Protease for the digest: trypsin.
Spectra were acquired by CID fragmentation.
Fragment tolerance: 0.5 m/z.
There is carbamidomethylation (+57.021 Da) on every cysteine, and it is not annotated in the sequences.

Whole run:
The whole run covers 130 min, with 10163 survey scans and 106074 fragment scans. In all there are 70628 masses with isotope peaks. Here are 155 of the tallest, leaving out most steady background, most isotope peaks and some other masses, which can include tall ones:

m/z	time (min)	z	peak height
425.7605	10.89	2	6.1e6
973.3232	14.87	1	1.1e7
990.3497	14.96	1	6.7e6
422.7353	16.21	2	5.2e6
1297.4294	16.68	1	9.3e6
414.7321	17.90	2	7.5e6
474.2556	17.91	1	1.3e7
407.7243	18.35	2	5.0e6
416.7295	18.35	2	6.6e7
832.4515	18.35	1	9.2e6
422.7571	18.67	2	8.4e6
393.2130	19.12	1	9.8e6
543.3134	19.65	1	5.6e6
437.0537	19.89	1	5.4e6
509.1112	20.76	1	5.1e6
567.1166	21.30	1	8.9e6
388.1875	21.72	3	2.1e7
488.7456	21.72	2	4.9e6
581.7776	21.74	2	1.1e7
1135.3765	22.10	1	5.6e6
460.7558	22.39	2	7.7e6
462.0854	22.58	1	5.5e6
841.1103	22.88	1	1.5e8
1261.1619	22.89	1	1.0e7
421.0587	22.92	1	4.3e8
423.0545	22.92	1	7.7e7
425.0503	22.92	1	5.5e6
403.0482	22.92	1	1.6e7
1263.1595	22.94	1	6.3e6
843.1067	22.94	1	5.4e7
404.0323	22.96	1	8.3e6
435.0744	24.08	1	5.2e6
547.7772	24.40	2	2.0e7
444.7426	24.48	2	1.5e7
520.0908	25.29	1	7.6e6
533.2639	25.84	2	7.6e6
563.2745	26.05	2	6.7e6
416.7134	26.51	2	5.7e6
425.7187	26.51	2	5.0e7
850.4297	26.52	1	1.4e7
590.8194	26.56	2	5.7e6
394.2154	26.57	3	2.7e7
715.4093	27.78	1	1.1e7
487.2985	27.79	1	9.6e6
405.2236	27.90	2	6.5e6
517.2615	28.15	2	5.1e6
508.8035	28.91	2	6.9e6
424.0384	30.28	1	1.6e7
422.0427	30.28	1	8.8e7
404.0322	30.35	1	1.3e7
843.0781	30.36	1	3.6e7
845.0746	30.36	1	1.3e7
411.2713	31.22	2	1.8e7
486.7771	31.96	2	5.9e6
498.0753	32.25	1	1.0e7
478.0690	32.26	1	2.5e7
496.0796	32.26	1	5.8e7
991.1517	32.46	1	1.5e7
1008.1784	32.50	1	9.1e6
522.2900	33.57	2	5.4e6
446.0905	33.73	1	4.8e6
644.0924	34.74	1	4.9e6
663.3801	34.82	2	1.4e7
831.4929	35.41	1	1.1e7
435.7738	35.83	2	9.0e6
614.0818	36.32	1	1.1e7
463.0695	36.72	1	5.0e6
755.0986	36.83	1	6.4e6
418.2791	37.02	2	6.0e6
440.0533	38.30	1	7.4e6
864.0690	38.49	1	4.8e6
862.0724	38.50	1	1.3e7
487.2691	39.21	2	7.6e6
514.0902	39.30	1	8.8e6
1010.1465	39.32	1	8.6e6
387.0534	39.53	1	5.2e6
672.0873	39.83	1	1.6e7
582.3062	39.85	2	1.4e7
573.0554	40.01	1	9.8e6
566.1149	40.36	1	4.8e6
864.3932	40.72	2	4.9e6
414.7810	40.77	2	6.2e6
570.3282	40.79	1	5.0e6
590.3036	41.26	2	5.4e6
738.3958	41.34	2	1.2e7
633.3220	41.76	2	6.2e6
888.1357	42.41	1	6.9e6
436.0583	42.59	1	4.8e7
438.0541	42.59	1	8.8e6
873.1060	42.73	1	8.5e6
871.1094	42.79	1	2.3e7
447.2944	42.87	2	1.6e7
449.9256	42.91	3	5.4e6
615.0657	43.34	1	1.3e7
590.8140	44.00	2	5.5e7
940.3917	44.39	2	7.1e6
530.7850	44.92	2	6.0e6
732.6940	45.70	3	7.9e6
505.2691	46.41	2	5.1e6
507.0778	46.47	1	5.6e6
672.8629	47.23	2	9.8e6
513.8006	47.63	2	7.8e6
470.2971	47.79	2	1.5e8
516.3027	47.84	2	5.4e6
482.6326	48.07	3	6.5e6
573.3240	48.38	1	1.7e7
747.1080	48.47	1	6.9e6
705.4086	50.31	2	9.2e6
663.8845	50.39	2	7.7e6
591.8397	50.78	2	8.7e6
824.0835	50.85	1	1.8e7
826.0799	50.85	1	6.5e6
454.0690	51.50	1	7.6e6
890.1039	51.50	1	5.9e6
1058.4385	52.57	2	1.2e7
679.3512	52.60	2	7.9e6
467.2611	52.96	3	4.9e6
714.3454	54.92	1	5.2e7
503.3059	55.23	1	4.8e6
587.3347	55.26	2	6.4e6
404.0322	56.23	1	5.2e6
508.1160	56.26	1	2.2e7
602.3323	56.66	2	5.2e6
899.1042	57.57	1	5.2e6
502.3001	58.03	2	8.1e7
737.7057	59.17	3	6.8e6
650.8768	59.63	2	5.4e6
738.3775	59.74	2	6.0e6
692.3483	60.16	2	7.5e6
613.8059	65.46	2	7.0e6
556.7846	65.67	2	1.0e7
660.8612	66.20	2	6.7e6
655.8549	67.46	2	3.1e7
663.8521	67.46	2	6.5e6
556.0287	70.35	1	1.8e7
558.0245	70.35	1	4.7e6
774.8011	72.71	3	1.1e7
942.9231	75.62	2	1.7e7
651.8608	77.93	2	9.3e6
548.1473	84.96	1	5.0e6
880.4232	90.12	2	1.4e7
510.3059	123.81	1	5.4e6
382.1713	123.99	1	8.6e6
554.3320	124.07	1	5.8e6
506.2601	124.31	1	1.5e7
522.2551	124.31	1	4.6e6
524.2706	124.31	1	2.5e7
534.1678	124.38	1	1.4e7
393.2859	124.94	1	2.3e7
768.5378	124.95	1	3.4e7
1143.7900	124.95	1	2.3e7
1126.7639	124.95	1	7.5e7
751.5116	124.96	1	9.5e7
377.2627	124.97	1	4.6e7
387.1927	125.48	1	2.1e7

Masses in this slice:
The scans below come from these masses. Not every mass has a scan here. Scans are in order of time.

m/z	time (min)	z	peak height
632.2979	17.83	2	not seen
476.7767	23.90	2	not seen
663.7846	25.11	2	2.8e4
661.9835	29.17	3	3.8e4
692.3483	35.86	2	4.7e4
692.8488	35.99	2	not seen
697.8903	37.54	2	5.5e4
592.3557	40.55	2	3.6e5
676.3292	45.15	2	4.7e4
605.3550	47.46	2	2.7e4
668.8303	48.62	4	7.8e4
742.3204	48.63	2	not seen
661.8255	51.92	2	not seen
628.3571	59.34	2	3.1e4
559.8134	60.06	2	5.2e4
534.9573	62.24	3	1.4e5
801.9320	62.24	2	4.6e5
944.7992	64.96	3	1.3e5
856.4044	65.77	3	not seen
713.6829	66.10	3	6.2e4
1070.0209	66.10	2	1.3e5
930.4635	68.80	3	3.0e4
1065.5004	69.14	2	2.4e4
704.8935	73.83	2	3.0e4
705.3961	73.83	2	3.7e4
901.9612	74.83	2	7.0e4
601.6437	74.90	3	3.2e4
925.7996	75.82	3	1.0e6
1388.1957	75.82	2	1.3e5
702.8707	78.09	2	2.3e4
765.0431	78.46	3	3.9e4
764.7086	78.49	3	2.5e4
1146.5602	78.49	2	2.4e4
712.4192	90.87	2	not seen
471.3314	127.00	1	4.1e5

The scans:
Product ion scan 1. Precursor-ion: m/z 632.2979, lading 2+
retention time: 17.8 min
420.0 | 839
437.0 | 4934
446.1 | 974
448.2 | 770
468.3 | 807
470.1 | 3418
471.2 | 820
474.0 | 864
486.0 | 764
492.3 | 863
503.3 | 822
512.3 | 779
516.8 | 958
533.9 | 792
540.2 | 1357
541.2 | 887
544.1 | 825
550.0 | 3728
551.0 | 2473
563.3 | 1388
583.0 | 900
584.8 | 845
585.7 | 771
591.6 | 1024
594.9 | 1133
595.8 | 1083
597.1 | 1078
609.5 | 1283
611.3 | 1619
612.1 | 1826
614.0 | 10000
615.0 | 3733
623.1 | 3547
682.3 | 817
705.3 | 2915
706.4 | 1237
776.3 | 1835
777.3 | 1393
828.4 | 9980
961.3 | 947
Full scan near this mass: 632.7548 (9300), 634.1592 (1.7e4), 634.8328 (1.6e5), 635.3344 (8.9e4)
Call: ETAGQAAAADTEK with an M+1 precursor
Probability correct: 99%
Other candidates: -
Peak identities:
y4 492.3
y5 563.3
y7 705.3
y8 776.3
y10 961.3
y11²⁺ 516.8
b5-NH3 470.1
b6-H2O 540.2
b7-H2O 611.3
b8-H2O 682.3
precursor-H2O²⁺ 623.1
b5-NH3+i 471.2
y7+i 706.4

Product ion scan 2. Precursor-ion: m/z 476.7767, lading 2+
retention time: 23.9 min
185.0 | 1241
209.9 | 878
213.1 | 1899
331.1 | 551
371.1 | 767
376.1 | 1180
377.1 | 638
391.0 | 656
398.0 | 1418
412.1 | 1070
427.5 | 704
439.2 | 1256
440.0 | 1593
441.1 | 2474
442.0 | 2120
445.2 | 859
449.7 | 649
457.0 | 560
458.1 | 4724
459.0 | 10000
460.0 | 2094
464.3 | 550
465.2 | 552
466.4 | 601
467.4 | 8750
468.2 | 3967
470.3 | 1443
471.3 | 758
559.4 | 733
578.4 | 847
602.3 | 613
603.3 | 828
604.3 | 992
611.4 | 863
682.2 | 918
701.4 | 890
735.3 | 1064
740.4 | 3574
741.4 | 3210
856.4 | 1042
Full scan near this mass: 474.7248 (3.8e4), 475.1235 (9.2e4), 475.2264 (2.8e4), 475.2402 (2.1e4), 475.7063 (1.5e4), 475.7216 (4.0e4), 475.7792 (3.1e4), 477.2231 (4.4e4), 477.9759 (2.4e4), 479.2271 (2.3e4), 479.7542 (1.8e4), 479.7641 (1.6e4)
Call: VLEVHVEK
Probability correct: 95%
Other candidates: -
Peak identities:
y5 611.4
y6 740.4
y7²⁺ 427.5
b2 213.1
b4 441.1
b5 578.4
a2 185.0
precursor-H2O²⁺ 467.4

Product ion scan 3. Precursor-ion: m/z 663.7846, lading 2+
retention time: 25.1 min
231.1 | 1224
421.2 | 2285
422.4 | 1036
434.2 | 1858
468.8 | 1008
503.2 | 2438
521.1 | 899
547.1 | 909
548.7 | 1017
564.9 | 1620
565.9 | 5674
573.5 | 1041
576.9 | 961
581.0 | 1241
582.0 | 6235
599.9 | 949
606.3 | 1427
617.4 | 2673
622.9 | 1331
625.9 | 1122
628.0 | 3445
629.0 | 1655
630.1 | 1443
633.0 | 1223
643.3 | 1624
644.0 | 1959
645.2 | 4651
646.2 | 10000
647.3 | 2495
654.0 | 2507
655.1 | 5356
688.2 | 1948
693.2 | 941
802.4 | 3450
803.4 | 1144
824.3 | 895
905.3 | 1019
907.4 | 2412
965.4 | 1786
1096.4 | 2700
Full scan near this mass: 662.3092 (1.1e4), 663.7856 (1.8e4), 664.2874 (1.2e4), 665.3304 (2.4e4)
Call: TEMYNANPDGSK
Probability correct: 99%
Other candidates: -
Peak identities:
y5 503.2
y7 688.2
y8 802.4
y9 965.4
y10 1096.4
y10²⁺ 548.7
b2 231.1
b7 824.3
b6-NH3 693.2
precursor-H2O²⁺ 655.1
y8+i 803.4

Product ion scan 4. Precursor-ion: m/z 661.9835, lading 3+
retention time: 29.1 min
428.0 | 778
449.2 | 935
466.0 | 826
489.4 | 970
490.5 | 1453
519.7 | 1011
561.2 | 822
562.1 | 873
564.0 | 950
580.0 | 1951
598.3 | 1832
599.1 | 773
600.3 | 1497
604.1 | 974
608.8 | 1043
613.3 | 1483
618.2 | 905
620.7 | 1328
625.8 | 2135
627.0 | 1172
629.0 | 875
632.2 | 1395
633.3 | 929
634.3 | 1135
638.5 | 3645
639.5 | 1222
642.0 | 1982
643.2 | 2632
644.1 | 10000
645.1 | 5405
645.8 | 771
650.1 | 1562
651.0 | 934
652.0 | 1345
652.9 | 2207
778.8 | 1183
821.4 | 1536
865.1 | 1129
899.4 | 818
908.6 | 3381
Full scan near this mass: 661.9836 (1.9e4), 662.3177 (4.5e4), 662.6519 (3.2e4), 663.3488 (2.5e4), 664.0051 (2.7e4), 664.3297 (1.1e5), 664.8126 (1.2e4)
Call: APSGDNTVANVHSGIDSTNK
Probability correct: 90%
Other candidates: -
Peak identities:
y4 449.2
y8 821.4
y15²⁺ 778.8
y17²⁺ 865.1
y18²⁺ 908.6
y19³⁺ 638.5
b5 428.0
b7 643.2
b13²⁺ 625.8

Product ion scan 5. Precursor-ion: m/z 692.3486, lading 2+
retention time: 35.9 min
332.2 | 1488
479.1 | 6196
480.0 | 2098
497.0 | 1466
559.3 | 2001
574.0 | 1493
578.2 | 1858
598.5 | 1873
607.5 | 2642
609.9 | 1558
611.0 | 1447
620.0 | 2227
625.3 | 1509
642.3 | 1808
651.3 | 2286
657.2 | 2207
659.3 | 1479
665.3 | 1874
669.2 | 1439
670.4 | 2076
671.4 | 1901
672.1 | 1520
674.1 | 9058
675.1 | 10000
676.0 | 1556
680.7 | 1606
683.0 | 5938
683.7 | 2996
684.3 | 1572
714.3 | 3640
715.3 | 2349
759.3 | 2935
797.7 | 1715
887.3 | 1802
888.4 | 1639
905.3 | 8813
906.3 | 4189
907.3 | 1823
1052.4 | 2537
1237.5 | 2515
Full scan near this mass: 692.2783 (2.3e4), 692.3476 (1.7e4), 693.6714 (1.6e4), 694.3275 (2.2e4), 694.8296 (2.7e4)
Call: GIYYQAEVQGQK
Probability correct: 99%
Other candidates: -
Peak identities:
y3 332.2
y5 559.3
y7 759.3
y8 887.3
b4 497.0
b5 625.3
b9 1052.4
b11 1237.5
b4-H2O 479.1
precursor-H2O²⁺ 683.0
b4-H2O+i 480.0

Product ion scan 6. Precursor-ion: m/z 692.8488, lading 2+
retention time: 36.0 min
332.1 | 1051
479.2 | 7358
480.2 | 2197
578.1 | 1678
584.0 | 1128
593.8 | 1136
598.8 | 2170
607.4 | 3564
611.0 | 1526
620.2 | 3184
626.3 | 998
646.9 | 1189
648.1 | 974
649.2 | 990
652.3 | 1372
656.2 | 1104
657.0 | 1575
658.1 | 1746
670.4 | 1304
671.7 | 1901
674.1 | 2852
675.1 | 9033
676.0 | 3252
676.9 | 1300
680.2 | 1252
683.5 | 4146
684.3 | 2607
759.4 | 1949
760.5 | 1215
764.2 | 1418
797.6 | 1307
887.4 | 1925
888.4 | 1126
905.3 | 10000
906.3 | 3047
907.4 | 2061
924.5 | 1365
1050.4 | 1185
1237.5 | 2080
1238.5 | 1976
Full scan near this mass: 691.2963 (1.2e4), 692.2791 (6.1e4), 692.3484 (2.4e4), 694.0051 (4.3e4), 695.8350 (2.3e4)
Call: GIYYQAEVQGQK with an M+1 precursor
Probability correct: 99%
Other candidates: -
Peak identities:
y3 332.1
y7 759.4
y8 887.4
y9 1050.4
b8 924.5
b11 1237.5
b4-H2O 479.2
y10²⁺ or b5-H2O 607.4
precursor-H2O²⁺ 683.5
b4-H2O+i 480.2
y7+i 760.5
y8+i 888.4
b11+i 1238.5

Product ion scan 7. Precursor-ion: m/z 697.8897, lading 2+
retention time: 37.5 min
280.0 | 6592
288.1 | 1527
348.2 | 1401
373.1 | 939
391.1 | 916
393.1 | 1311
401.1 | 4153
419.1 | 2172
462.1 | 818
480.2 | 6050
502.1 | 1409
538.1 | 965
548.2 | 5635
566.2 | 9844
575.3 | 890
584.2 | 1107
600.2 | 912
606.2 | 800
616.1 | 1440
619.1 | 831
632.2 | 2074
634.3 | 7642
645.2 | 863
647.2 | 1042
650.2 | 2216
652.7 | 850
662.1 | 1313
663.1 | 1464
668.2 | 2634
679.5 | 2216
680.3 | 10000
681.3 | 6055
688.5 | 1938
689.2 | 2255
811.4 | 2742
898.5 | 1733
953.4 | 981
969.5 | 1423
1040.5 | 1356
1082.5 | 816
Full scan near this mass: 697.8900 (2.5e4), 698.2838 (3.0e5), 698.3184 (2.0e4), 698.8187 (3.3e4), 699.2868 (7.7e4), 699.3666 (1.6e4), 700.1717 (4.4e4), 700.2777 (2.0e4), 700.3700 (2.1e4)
Call: SPAVAASPVVQAAAR
Probability correct: 90%
Other candidates: -
Peak identities:
y8 811.4
y9 898.5
y10 969.5
y11 1040.5
b7 584.2
b7-H2O 566.2

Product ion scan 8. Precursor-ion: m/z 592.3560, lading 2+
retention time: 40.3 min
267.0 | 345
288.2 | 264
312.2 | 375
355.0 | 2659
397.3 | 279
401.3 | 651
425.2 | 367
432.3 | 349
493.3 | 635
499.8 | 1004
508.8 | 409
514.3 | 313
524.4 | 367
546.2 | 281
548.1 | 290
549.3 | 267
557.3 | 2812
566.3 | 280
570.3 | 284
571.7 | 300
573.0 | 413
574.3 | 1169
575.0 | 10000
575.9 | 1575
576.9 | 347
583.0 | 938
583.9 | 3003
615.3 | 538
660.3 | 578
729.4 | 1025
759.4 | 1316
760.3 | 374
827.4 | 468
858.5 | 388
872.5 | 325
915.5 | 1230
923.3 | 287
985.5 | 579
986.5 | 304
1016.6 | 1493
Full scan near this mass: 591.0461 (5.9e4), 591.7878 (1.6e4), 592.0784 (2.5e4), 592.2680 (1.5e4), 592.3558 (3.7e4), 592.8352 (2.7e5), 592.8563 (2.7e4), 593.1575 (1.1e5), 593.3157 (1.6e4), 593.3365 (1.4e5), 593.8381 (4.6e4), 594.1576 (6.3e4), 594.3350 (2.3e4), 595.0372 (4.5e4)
Call: VVLIVNNPTSK
Probability correct: 99%
Other candidates: -
Peak identities:
y4 432.3
y5 546.2
y6 660.3
y7 759.4
y8 872.5
y9 985.5
y9²⁺ 493.3
b3 312.2
b4 425.2
b5 524.4
a4 397.3
y7+i 760.3
y9+i 986.5

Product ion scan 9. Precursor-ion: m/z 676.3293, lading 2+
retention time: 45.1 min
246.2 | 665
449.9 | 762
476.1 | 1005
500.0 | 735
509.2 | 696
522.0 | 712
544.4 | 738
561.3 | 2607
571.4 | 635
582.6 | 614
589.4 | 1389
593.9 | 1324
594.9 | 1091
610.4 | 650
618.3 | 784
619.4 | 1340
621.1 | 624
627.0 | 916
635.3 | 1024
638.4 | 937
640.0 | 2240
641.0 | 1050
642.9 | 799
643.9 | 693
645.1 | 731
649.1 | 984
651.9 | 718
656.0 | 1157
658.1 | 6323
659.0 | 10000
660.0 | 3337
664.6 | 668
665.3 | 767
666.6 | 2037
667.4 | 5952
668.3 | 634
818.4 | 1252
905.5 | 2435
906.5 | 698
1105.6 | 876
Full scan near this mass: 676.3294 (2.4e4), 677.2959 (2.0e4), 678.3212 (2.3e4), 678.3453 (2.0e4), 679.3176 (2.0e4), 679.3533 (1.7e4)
Call: MDSLSTQLTEAR
Probability correct: 99%
Other candidates: -
Peak identities:
y2 246.2
y4 476.1
y5 589.4
y7 818.4
y8 905.5
y10 1105.6
b6 635.3
y5-H2O 571.4
y10-H2O²⁺ 544.4
precursor-H2O²⁺ 667.4
y8+i 906.5

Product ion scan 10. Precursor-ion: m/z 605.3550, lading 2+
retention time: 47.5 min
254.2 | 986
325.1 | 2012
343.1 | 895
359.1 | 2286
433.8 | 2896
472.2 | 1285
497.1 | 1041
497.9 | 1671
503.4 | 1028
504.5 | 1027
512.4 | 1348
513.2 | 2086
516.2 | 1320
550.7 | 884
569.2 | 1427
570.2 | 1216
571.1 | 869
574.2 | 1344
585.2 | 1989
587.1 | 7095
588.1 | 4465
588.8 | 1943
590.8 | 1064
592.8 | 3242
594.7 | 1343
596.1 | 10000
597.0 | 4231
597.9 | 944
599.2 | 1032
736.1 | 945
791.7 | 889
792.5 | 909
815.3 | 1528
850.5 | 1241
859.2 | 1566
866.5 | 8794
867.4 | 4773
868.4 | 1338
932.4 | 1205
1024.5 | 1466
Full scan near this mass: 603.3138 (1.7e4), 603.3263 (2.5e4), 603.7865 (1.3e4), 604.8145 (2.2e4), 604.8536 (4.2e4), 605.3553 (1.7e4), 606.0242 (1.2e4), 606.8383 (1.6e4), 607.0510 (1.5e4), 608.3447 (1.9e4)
Call: ALSAPSPILPSR with an M+1 precursor
Probability correct: 99%
Other candidates: -
Peak identities:
y3 359.1
y4 472.2
y5 585.2
y8 866.5
y8²⁺ 433.8
y10 1024.5
y11²⁺ 569.2
b4 343.1
b9 850.5
b3-H2O 254.2
b4-H2O 325.1
precursor-H2O²⁺ 596.1
y8+i 867.4

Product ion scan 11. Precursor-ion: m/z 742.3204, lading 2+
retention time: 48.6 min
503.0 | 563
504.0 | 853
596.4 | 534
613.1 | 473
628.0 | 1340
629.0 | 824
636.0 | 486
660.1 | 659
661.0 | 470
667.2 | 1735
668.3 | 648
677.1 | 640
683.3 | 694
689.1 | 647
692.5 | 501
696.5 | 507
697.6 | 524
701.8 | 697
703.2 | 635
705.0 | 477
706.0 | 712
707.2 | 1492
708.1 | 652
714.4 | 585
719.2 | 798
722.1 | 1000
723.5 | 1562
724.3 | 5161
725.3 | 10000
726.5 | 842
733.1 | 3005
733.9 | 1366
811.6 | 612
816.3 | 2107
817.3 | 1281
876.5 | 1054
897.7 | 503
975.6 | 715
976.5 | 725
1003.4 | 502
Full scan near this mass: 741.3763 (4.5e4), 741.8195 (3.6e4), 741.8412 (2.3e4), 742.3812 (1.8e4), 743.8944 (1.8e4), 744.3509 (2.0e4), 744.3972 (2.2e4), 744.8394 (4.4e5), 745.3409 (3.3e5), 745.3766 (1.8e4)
Call: GMEYWPSAEEQR with an M+1 precursor
Probability correct: 40%
Other candidates: -
Peak identities:
y6 719.2
y7 816.3
b5 667.2
precursor-H2O²⁺ 733.1
b5+i 668.3
y7+i 817.3

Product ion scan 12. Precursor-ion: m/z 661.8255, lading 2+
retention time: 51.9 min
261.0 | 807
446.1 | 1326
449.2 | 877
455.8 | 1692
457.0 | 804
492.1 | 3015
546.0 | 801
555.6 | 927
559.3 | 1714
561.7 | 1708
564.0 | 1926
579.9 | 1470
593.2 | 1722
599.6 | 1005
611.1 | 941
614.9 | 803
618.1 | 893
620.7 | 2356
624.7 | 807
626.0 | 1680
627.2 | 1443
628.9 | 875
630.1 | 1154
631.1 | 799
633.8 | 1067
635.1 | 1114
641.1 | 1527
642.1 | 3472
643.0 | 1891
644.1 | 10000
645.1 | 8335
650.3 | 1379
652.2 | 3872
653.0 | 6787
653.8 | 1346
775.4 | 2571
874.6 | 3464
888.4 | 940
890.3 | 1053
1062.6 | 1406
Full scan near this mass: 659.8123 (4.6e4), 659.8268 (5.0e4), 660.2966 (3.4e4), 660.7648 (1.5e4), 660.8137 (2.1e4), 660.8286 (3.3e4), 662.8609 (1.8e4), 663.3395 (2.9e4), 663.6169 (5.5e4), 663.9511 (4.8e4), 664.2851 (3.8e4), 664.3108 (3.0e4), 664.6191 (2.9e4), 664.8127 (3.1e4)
Call: MEGMVTDLTVAR
Probability correct: 90%
Other candidates: -
Peak identities:
y5 559.3
y7 775.4
y8 874.6
y10 1062.6
b2 261.0
b4 449.2
precursor-H2O²⁺ 653.0

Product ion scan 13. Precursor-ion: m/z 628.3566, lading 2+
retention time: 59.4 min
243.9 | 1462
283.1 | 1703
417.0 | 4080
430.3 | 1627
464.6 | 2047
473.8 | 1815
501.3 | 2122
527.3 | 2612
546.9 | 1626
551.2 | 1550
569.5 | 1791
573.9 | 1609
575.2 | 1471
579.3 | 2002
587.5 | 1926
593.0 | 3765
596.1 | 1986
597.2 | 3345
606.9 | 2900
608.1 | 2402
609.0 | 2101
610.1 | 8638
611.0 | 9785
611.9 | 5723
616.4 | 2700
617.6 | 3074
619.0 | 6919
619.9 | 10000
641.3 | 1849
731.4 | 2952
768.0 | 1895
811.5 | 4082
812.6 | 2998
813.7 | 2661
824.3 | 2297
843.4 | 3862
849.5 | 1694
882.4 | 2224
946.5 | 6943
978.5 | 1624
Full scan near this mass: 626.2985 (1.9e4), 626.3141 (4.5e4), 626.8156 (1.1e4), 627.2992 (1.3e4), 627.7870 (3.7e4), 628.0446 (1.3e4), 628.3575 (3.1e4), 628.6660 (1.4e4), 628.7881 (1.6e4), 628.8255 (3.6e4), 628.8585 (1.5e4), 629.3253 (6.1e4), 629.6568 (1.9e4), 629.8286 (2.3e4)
Call: EMLAGLNPVAIK
Probability correct: 90%
Other candidates: -
Peak identities:
y4 430.3
y5 527.3
y6 641.3
y8 811.5
y9 882.4
b6-H2O 597.2
b10-H2O or y10-NH3 978.5
precursor-H2O²⁺ 619.0

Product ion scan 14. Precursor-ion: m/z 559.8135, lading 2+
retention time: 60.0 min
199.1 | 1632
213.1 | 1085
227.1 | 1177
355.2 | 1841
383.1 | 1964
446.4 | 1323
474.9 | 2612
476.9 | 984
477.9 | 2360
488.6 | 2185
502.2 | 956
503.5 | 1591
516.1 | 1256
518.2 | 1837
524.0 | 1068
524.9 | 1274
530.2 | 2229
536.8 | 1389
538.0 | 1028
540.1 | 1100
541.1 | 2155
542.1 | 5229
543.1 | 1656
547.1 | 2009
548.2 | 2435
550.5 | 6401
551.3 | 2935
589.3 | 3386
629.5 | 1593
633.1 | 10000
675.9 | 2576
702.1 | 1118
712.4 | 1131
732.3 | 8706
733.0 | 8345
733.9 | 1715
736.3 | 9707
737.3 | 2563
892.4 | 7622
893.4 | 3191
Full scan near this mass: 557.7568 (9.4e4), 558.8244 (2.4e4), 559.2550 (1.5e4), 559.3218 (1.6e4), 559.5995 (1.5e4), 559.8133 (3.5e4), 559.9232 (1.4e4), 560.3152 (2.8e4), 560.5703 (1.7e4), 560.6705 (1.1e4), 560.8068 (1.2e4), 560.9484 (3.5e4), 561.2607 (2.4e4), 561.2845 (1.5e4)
Call: LLGVFAEVDR
Probability correct: 99%
Other candidates: -
Peak identities:
y4 518.2
y5 589.3
y6 736.3
y8 892.4
y9²⁺ 503.5
b2 227.1
b4 383.1
b5 530.2
b7-H2O 712.4
a2 199.1
a4 355.2
precursor-H2O²⁺ 550.5
y6+i 737.3
y8+i 893.4

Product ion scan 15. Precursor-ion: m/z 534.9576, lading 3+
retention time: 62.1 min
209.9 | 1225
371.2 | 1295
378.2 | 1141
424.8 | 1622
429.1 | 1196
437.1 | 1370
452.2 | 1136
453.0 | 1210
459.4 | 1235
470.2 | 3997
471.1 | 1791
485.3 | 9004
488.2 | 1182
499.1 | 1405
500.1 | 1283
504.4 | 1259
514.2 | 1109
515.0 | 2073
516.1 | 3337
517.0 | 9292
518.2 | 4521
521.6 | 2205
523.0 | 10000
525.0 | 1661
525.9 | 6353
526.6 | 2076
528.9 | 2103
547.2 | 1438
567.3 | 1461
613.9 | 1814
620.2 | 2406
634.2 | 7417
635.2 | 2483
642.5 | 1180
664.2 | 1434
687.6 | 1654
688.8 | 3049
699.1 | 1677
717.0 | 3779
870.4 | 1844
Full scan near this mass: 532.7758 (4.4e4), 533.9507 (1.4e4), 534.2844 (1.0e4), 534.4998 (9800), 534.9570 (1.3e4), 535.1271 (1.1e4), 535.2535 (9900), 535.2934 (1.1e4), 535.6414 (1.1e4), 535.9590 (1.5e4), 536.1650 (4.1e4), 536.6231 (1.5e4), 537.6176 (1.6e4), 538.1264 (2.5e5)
Call: AVDAITLADVSTVAEK
Probability correct: 90%
Other candidates: -
Peak identities:
y5 547.2
y6 634.2
y8²⁺ 424.8
y10²⁺ 517.0
y11²⁺ 567.3
y14²⁺ 717.0
b5 470.2
b8²⁺ 378.2
b9 870.4
b10²⁺ 485.3
b14²⁺ 664.2
b5-H2O 452.2
y6+i 635.2

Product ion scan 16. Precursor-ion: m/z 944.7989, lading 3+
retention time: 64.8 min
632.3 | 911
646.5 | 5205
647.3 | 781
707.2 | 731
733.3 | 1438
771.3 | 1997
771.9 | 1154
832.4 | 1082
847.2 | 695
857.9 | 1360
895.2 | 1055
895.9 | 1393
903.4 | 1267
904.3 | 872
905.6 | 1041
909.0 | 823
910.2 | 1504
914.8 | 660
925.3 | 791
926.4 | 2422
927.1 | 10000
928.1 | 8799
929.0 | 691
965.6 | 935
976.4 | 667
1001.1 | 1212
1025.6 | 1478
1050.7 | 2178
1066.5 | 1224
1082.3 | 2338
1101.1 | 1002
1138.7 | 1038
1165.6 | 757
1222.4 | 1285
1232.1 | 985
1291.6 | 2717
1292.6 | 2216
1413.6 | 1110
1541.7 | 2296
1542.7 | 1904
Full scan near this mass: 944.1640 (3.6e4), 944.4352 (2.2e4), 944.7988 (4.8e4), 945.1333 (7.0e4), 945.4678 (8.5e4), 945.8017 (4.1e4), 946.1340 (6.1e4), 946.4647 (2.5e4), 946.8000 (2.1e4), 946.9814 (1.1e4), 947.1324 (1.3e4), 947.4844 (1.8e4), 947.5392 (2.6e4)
Call: LEQWLIENHSYQPQYAVTELNEK
Probability correct: 99%
Other candidates: -
Peak identities:
y5 632.3
y6 733.3
y7 832.4
y8 903.4
y9 1066.5
y11 1291.6
y11²⁺ 646.5
y17²⁺ 1025.6
y18²⁺ 1082.3
y19²⁺ 1138.7
b11 1413.6
b11²⁺ 707.2
b12 1541.7
b12²⁺ 771.3
b15²⁺ 965.6
b16²⁺ 1001.1
b17²⁺ 1050.7
b18²⁺ 1101.1
b19²⁺ 1165.6
y8+i 904.3
y11+i 1292.6
b12+i 1542.7

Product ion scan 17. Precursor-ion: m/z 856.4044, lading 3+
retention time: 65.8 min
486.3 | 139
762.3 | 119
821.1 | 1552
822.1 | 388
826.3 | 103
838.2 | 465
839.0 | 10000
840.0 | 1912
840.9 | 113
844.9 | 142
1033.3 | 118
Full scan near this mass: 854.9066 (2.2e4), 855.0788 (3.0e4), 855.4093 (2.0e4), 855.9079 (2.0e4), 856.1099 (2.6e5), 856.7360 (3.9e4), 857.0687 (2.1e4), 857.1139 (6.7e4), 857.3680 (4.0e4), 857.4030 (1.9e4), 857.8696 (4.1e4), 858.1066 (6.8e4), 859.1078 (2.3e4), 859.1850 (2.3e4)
Call: AGDSTPEELATATQVQGDYM[Oxidation]PITR
Probability correct: 60%
Other candidates: -
Peak identities:
y4 486.3

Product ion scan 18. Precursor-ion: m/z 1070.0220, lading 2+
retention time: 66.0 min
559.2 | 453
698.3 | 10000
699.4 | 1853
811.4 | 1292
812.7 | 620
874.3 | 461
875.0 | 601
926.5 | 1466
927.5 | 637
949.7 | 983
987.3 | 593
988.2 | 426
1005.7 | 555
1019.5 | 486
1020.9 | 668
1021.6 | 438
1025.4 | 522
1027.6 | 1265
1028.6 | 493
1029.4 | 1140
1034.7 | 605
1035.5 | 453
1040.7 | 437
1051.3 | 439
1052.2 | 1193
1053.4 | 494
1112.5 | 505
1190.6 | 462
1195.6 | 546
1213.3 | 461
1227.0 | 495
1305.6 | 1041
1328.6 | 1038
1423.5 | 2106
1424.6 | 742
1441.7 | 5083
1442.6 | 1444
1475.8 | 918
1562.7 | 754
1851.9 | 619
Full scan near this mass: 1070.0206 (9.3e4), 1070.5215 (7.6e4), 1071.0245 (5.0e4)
Call: SEAFAASGLDYTDIPNAQIR
Probability correct: 90%
Other candidates: -
Peak identities:
y6 698.3
y7 811.4
y8 926.5
y9 1027.6
y10 1190.6
y11 1305.6
y13 1475.8
y14 1562.7
b10 949.7
b11 1112.5
b12 1213.3
b13 1328.6
b14 1441.7
b6-H2O 559.2
b12-H2O 1195.6
b14-H2O 1423.5
y6+i 699.4
y8+i 927.5
y9+i 1028.6
b14-H2O+i 1424.6
b14+i 1442.6

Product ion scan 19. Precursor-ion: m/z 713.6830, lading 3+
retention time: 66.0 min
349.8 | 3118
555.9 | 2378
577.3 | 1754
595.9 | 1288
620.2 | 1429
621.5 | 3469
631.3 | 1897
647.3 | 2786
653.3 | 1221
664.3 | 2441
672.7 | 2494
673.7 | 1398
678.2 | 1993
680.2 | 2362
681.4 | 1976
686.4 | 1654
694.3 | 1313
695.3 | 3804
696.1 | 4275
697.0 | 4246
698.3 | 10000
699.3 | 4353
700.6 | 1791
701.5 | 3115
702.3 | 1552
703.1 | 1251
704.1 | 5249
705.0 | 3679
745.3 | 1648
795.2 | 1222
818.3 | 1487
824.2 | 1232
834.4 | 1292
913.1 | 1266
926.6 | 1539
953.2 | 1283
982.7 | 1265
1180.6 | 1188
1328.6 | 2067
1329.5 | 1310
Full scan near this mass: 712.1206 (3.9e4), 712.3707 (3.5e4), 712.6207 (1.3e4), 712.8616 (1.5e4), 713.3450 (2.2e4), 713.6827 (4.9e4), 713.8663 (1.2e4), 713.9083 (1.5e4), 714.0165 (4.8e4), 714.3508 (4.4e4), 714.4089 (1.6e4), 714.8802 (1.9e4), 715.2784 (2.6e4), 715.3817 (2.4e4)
Call: SEAFAASGLDYTDIPNAQIR
Probability correct: 90%
Other candidates: -
Peak identities:
y6 698.3
y6²⁺ 349.8
y10²⁺ 595.9
y11²⁺ 653.3
b6 577.3
b7 664.3
b9 834.4
b13 1328.6
y18-H2O²⁺ 953.2
y6+i 699.3
b13+i 1329.5

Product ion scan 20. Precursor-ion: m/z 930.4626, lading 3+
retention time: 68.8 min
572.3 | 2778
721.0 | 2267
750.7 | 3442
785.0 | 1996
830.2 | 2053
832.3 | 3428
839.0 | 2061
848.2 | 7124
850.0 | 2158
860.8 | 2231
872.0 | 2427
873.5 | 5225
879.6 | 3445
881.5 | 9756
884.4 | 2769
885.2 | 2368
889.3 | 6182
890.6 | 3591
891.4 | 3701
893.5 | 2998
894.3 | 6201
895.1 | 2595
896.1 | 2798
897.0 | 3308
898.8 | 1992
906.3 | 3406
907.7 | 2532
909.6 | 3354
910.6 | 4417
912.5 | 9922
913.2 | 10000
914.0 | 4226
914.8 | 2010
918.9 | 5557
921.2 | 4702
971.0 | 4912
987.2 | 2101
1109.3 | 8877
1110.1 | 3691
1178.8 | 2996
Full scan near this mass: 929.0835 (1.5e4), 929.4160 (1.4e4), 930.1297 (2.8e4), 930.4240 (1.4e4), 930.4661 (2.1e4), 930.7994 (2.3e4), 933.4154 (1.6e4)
Call: LEEAEYLAGDKFTIADLSHLPNADR with an M+1 precursor
Probability correct: 25%
Other candidates: -
Peak identities:
y8 909.6
y18²⁺ 971.0
y5 or b5 572.3
y20²⁺ or b20²⁺ 1109.3

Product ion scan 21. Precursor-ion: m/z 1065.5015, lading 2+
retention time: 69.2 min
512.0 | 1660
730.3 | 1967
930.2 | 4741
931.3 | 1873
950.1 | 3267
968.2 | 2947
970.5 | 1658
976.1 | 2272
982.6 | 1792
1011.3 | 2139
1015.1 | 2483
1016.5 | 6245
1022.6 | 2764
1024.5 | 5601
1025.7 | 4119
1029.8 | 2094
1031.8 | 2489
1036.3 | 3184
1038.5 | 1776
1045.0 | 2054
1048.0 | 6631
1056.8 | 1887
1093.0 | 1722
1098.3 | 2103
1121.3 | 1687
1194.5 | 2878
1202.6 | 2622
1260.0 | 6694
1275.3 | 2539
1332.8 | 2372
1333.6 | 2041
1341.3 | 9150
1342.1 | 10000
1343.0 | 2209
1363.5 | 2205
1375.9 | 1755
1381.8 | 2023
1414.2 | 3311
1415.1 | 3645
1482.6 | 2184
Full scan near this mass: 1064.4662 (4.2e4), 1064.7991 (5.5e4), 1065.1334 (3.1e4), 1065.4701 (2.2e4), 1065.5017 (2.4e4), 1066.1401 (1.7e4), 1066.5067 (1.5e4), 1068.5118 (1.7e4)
Call: QGFSDLTGTDYSEGAIELAR
Probability correct: 60%
Other candidates: -
Peak identities:
y13 1381.8
y14 1482.6
b10 1022.6
precursor-H2O²⁺ 1056.8

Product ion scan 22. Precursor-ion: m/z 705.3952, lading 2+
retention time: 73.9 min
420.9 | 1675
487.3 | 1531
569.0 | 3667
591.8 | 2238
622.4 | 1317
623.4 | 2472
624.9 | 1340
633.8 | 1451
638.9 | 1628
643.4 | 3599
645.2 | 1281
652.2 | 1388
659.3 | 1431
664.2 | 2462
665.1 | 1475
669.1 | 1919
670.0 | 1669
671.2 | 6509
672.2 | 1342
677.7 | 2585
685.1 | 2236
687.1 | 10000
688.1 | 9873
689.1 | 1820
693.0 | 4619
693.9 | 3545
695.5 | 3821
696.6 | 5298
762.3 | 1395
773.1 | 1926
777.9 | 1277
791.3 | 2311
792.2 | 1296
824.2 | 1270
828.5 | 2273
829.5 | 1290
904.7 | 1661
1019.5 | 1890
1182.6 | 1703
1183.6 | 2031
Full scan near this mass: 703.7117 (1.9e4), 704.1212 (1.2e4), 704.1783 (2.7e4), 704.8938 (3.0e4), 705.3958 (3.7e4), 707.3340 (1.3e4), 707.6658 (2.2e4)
Call: LLYEQFQNLLK with an M+1 precursor
Probability correct: 40%
Other candidates: -
Peak identities:
y4 487.3
y6 762.3
y9 1182.6
y9²⁺ 591.8
y8 or b8-NH3 1019.5
precursor-H2O²⁺ 695.5

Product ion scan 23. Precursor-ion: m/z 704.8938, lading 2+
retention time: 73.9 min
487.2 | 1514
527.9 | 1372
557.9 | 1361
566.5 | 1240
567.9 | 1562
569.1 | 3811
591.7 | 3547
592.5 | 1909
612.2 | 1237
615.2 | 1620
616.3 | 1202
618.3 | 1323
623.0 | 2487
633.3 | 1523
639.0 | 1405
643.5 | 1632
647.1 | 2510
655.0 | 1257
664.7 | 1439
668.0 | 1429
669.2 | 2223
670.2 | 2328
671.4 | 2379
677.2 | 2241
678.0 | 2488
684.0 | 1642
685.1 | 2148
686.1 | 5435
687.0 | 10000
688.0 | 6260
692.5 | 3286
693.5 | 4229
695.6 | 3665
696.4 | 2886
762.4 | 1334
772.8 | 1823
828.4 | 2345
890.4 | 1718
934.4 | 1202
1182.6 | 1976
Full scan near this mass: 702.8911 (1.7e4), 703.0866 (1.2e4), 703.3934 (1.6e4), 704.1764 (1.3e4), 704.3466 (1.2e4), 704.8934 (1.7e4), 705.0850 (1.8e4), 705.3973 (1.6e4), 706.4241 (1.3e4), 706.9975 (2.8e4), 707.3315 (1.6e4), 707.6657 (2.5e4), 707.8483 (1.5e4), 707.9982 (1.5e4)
Call: LLYEQFQNLLK
Probability correct: 99%
Other candidates: -
Peak identities:
y4 487.2
y5 615.2
y6 762.4
y7 890.4
y9 1182.6
y9²⁺ 591.7
b5 647.1
precursor-H2O²⁺ 695.6

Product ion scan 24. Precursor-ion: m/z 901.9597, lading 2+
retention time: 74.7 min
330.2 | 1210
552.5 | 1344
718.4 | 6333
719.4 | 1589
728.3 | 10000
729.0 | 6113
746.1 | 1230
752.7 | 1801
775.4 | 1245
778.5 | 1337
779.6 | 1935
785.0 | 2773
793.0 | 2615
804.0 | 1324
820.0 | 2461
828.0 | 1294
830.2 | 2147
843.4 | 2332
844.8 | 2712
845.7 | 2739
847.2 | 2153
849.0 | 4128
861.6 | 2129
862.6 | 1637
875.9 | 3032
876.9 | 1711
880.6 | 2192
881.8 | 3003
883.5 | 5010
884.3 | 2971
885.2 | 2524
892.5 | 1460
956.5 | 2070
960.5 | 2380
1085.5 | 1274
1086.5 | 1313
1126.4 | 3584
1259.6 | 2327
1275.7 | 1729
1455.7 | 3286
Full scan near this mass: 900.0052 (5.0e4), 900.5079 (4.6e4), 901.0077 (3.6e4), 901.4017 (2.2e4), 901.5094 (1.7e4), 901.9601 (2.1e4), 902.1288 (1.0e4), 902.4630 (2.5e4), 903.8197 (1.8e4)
Call: AYLPVGELLEGEEIDR
Probability correct: 90%
Other candidates: -
Peak identities:
y6 718.4
y7 847.2
y8 960.5
y11 1259.6
y13 1455.7
y13²⁺ 728.3
y14²⁺ 785.0
b8 843.4
b9 956.5
b10 1085.5
b3-H2O 330.2
y6+i 719.4

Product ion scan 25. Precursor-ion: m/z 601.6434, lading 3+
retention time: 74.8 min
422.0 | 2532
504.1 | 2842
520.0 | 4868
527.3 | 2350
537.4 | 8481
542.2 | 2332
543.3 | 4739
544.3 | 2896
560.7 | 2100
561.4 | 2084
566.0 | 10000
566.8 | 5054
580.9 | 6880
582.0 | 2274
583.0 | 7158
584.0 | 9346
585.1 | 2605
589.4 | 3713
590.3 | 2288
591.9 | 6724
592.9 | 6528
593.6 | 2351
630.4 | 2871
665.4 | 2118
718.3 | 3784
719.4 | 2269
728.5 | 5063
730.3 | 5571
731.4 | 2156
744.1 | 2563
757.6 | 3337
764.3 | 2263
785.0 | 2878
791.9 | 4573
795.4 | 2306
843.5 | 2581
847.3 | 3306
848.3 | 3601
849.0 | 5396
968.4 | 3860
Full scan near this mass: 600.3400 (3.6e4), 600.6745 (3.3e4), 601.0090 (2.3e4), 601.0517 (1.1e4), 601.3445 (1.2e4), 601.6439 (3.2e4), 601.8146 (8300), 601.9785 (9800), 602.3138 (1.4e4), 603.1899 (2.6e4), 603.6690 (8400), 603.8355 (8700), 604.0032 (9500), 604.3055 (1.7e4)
The same neutral mass as scan 24, in a different charge state and at about the same time. The peaks in common include scan 24's b8, y6, y7, y13²⁺ and y14²⁺.
Call: AYLPVGELLEGEEIDR
Probability correct: 90%
Other candidates: -
Peak identities:
y6 718.3
y7 847.3
y9²⁺ 537.4
y11²⁺ 630.4
y13²⁺ 728.5
y14²⁺ 785.0
b7 730.3
b8 843.5
b10²⁺ 543.3
b14²⁺ 757.6
y6+i 719.4
b7+i 731.4

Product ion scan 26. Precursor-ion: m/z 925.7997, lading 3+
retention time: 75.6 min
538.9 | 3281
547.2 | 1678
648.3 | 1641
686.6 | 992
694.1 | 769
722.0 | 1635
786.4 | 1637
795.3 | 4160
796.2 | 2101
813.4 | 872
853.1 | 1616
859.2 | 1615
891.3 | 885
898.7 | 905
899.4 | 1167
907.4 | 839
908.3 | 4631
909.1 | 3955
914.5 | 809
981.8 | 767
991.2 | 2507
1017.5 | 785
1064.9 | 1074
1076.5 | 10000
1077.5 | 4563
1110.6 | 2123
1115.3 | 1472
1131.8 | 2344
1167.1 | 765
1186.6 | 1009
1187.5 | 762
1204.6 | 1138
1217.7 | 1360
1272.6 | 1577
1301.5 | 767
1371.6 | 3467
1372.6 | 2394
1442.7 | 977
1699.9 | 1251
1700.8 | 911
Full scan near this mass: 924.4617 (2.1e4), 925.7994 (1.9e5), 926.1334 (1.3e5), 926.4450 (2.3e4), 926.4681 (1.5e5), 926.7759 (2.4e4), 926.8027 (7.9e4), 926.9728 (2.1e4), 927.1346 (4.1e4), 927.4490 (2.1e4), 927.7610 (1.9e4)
Call: SLPTDPTTTNMLVAEQPAIFTGSEVR
Probability correct: 90%
Other candidates: -
Peak identities:
y5 547.2
y6 648.3
y7 795.3
y8 908.3
y10 1076.5
y10²⁺ 538.9
y11 1204.6
y21²⁺ 1131.8
b8 813.4
b9 914.5
b12 1272.6
b13 1371.6
b13²⁺ 686.6
b14 1442.7
b14²⁺ 722.0
b15²⁺ 786.4
b16 1699.9
b17²⁺ 899.4
b19²⁺ 991.2
b20²⁺ 1064.9
b21²⁺ 1115.3
b25²⁺ 1301.5
y11-H2O 1186.6
y7+i 796.2
y10+i 1077.5
y11-H2O+i 1187.5
b13+i 1372.6
b16+i 1700.8

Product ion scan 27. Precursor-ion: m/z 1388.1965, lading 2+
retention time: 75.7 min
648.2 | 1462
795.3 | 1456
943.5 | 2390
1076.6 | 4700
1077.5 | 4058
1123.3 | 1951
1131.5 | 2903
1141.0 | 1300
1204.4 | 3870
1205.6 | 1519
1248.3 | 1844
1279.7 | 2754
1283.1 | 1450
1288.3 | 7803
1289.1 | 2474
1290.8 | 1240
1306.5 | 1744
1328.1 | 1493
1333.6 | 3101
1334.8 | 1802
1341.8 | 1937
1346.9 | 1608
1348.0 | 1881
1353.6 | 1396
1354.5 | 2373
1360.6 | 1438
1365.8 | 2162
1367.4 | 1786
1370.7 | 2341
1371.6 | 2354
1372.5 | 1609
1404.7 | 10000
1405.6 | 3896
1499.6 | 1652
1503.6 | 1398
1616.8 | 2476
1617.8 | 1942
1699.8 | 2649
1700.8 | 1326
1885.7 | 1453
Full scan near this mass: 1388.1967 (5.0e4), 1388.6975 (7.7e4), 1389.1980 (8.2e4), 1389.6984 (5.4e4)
Same neutral mass as scan 26, in a different charge state and at about the same time. Shared peaks include that scan's b13, b16, y6, y10 and y11.
Call: SLPTDPTTTNMLVAEQPAIFTGSEVR
Probability correct: 90%
Other candidates: -
Peak identities:
y6 648.2
y10 1076.6
y11 1204.4
y12 1333.6
y13 1404.7
y15 1616.8
y24²⁺ 1288.3
b13 1371.6
b16 1699.8
b13-H2O 1353.6
b13-NH3 1354.5
y7 or b8-H2O 795.3
a11 or y21²⁺ 1131.5
y10+i 1077.5
y11+i 1205.6
y12+i 1334.8
b13+i 1372.5
y13+i 1405.6
y15+i 1617.8
b16+i 1700.8

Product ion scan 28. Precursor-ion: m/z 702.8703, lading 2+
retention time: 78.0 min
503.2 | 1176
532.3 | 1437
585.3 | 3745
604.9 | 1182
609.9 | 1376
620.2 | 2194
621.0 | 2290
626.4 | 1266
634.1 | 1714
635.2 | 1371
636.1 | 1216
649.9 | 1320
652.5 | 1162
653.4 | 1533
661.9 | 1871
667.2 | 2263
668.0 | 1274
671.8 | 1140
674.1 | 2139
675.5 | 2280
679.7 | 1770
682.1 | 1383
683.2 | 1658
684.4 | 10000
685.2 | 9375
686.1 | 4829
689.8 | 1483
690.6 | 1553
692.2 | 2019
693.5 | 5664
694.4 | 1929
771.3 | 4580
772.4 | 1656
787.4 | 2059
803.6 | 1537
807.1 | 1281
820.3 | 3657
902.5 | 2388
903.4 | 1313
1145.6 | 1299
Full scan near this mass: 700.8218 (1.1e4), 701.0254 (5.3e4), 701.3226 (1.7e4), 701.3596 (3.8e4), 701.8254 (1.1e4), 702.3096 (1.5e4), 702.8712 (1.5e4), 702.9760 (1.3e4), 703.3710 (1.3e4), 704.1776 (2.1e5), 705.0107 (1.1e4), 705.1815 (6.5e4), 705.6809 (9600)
Call: FLELMWPNLNK
Probability correct: 90%
Other candidates: -
Peak identities:
y5 585.3
y6 771.3
y7 902.5
b4 503.2
b5 634.1
b6 820.3
precursor-H2O²⁺ 693.5
y6+i 772.4
y7+i 903.4

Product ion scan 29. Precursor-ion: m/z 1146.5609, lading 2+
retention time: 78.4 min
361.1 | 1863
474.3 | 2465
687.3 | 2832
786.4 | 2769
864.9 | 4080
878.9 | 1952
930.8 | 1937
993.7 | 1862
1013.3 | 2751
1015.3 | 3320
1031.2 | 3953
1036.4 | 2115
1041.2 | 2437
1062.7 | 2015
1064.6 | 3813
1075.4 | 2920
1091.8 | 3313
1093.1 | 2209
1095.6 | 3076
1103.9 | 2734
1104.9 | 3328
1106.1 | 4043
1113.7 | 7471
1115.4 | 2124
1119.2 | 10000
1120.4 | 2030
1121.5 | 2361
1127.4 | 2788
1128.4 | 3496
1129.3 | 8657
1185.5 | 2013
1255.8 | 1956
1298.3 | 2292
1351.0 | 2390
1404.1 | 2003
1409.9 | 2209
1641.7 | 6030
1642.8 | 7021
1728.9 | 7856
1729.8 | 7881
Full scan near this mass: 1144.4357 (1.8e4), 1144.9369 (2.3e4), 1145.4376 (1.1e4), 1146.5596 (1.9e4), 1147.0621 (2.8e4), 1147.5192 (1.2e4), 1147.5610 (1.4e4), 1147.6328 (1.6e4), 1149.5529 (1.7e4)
Call: YDTAISPEASQDDLVNVIWR
Probability correct: 90%
Other candidates: -
Peak identities:
y2 361.1
y3 474.3
y5 687.3
y6 786.4
y14 1641.7
y15 1728.9
y15²⁺ 864.9
y14+i 1642.8
y15+i 1729.8

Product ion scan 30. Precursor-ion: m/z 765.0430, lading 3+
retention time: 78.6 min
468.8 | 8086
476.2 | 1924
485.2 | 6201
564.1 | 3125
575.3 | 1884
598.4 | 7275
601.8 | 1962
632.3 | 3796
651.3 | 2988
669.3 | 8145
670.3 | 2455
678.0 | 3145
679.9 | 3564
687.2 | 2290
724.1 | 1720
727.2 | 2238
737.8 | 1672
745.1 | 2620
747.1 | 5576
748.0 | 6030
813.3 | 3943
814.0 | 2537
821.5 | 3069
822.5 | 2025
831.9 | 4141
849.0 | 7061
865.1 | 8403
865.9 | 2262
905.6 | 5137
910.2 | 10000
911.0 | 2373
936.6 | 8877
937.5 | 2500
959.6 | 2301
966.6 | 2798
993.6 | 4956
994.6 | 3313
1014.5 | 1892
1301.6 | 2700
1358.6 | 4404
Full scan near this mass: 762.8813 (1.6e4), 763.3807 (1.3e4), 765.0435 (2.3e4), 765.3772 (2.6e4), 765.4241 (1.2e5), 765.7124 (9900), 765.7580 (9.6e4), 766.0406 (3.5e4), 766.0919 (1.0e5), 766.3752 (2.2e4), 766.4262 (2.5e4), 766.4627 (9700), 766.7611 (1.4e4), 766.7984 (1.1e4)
Call: YDTAISPEASQDDLVNVIWR with an M+1 precursor
Probability correct: 90%
Other candidates: -
Peak identities:
y5 687.2
y8 1014.5
y14²⁺ 821.5
y15²⁺ 865.1
b5 564.1
b6 651.3
b17²⁺ 910.2
b18²⁺ 966.6
y5-H2O 669.3
y5-H2O+i 670.3

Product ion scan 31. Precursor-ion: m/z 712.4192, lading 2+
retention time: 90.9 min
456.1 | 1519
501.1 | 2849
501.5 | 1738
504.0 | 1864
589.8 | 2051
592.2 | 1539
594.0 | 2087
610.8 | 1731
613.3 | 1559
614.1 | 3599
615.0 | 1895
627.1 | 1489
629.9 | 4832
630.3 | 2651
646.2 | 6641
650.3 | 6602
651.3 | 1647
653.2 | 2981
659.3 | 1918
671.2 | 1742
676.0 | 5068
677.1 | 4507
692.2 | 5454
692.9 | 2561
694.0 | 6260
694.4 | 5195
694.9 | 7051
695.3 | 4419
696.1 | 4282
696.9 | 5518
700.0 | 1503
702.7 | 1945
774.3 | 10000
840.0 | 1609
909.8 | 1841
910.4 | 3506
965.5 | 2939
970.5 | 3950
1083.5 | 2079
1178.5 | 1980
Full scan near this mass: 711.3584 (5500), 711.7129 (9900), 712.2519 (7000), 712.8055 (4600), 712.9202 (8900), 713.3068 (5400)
Call: QLVLPVPAFNVIN
Probability correct: 99%
Other candidates: -
Peak identities:
y7 774.3
y9 970.5
y10 1083.5
b6 650.3
b9 965.5
b11 1178.5
y6-H2O 659.3
b6+i 651.3

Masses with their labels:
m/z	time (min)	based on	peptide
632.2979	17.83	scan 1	ETAGQAAAADTEK with an M+1 precursor
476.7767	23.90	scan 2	VLEVHVEK
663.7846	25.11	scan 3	TEMYNANPDGSK
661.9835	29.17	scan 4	APSGDNTVANVHSGIDSTNK
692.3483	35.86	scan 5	GIYYQAEVQGQK
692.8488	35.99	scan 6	GIYYQAEVQGQK with an M+1 precursor
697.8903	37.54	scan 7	SPAVAASPVVQAAAR
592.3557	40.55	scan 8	VVLIVNNPTSK
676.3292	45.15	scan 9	MDSLSTQLTEAR
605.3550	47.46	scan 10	ALSAPSPILPSR with an M+1 precursor
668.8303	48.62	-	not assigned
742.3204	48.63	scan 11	GMEYWPSAEEQR with an M+1 precursor (only a guess)
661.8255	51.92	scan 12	MEGMVTDLTVAR
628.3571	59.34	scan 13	EMLAGLNPVAIK
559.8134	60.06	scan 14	LLGVFAEVDR
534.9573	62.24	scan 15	AVDAITLADVSTVAEK
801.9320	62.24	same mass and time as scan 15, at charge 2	AVDAITLADVSTVAEK
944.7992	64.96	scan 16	LEQWLIENHSYQPQYAVTELNEK
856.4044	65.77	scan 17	AGDSTPEELATATQVQGDYM[Oxidation]PITR (uncertain)
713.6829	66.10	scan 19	SEAFAASGLDYTDIPNAQIR
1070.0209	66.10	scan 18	SEAFAASGLDYTDIPNAQIR
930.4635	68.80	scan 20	LEEAEYLAGDKFTIADLSHLPNADR with an M+1 precursor (only a guess)
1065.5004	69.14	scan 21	QGFSDLTGTDYSEGAIELAR (uncertain)
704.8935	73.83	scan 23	LLYEQFQNLLK
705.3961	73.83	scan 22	LLYEQFQNLLK with an M+1 precursor (only a guess)
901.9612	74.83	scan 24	AYLPVGELLEGEEIDR
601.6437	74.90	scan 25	AYLPVGELLEGEEIDR
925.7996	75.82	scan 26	SLPTDPTTTNMLVAEQPAIFTGSEVR
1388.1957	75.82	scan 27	SLPTDPTTTNMLVAEQPAIFTGSEVR
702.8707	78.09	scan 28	FLELMWPNLNK
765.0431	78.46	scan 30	YDTAISPEASQDDLVNVIWR with an M+1 precursor
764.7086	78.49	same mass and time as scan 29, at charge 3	YDTAISPEASQDDLVNVIWR
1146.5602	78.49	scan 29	YDTAISPEASQDDLVNVIWR
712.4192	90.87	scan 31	QLVLPVPAFNVIN
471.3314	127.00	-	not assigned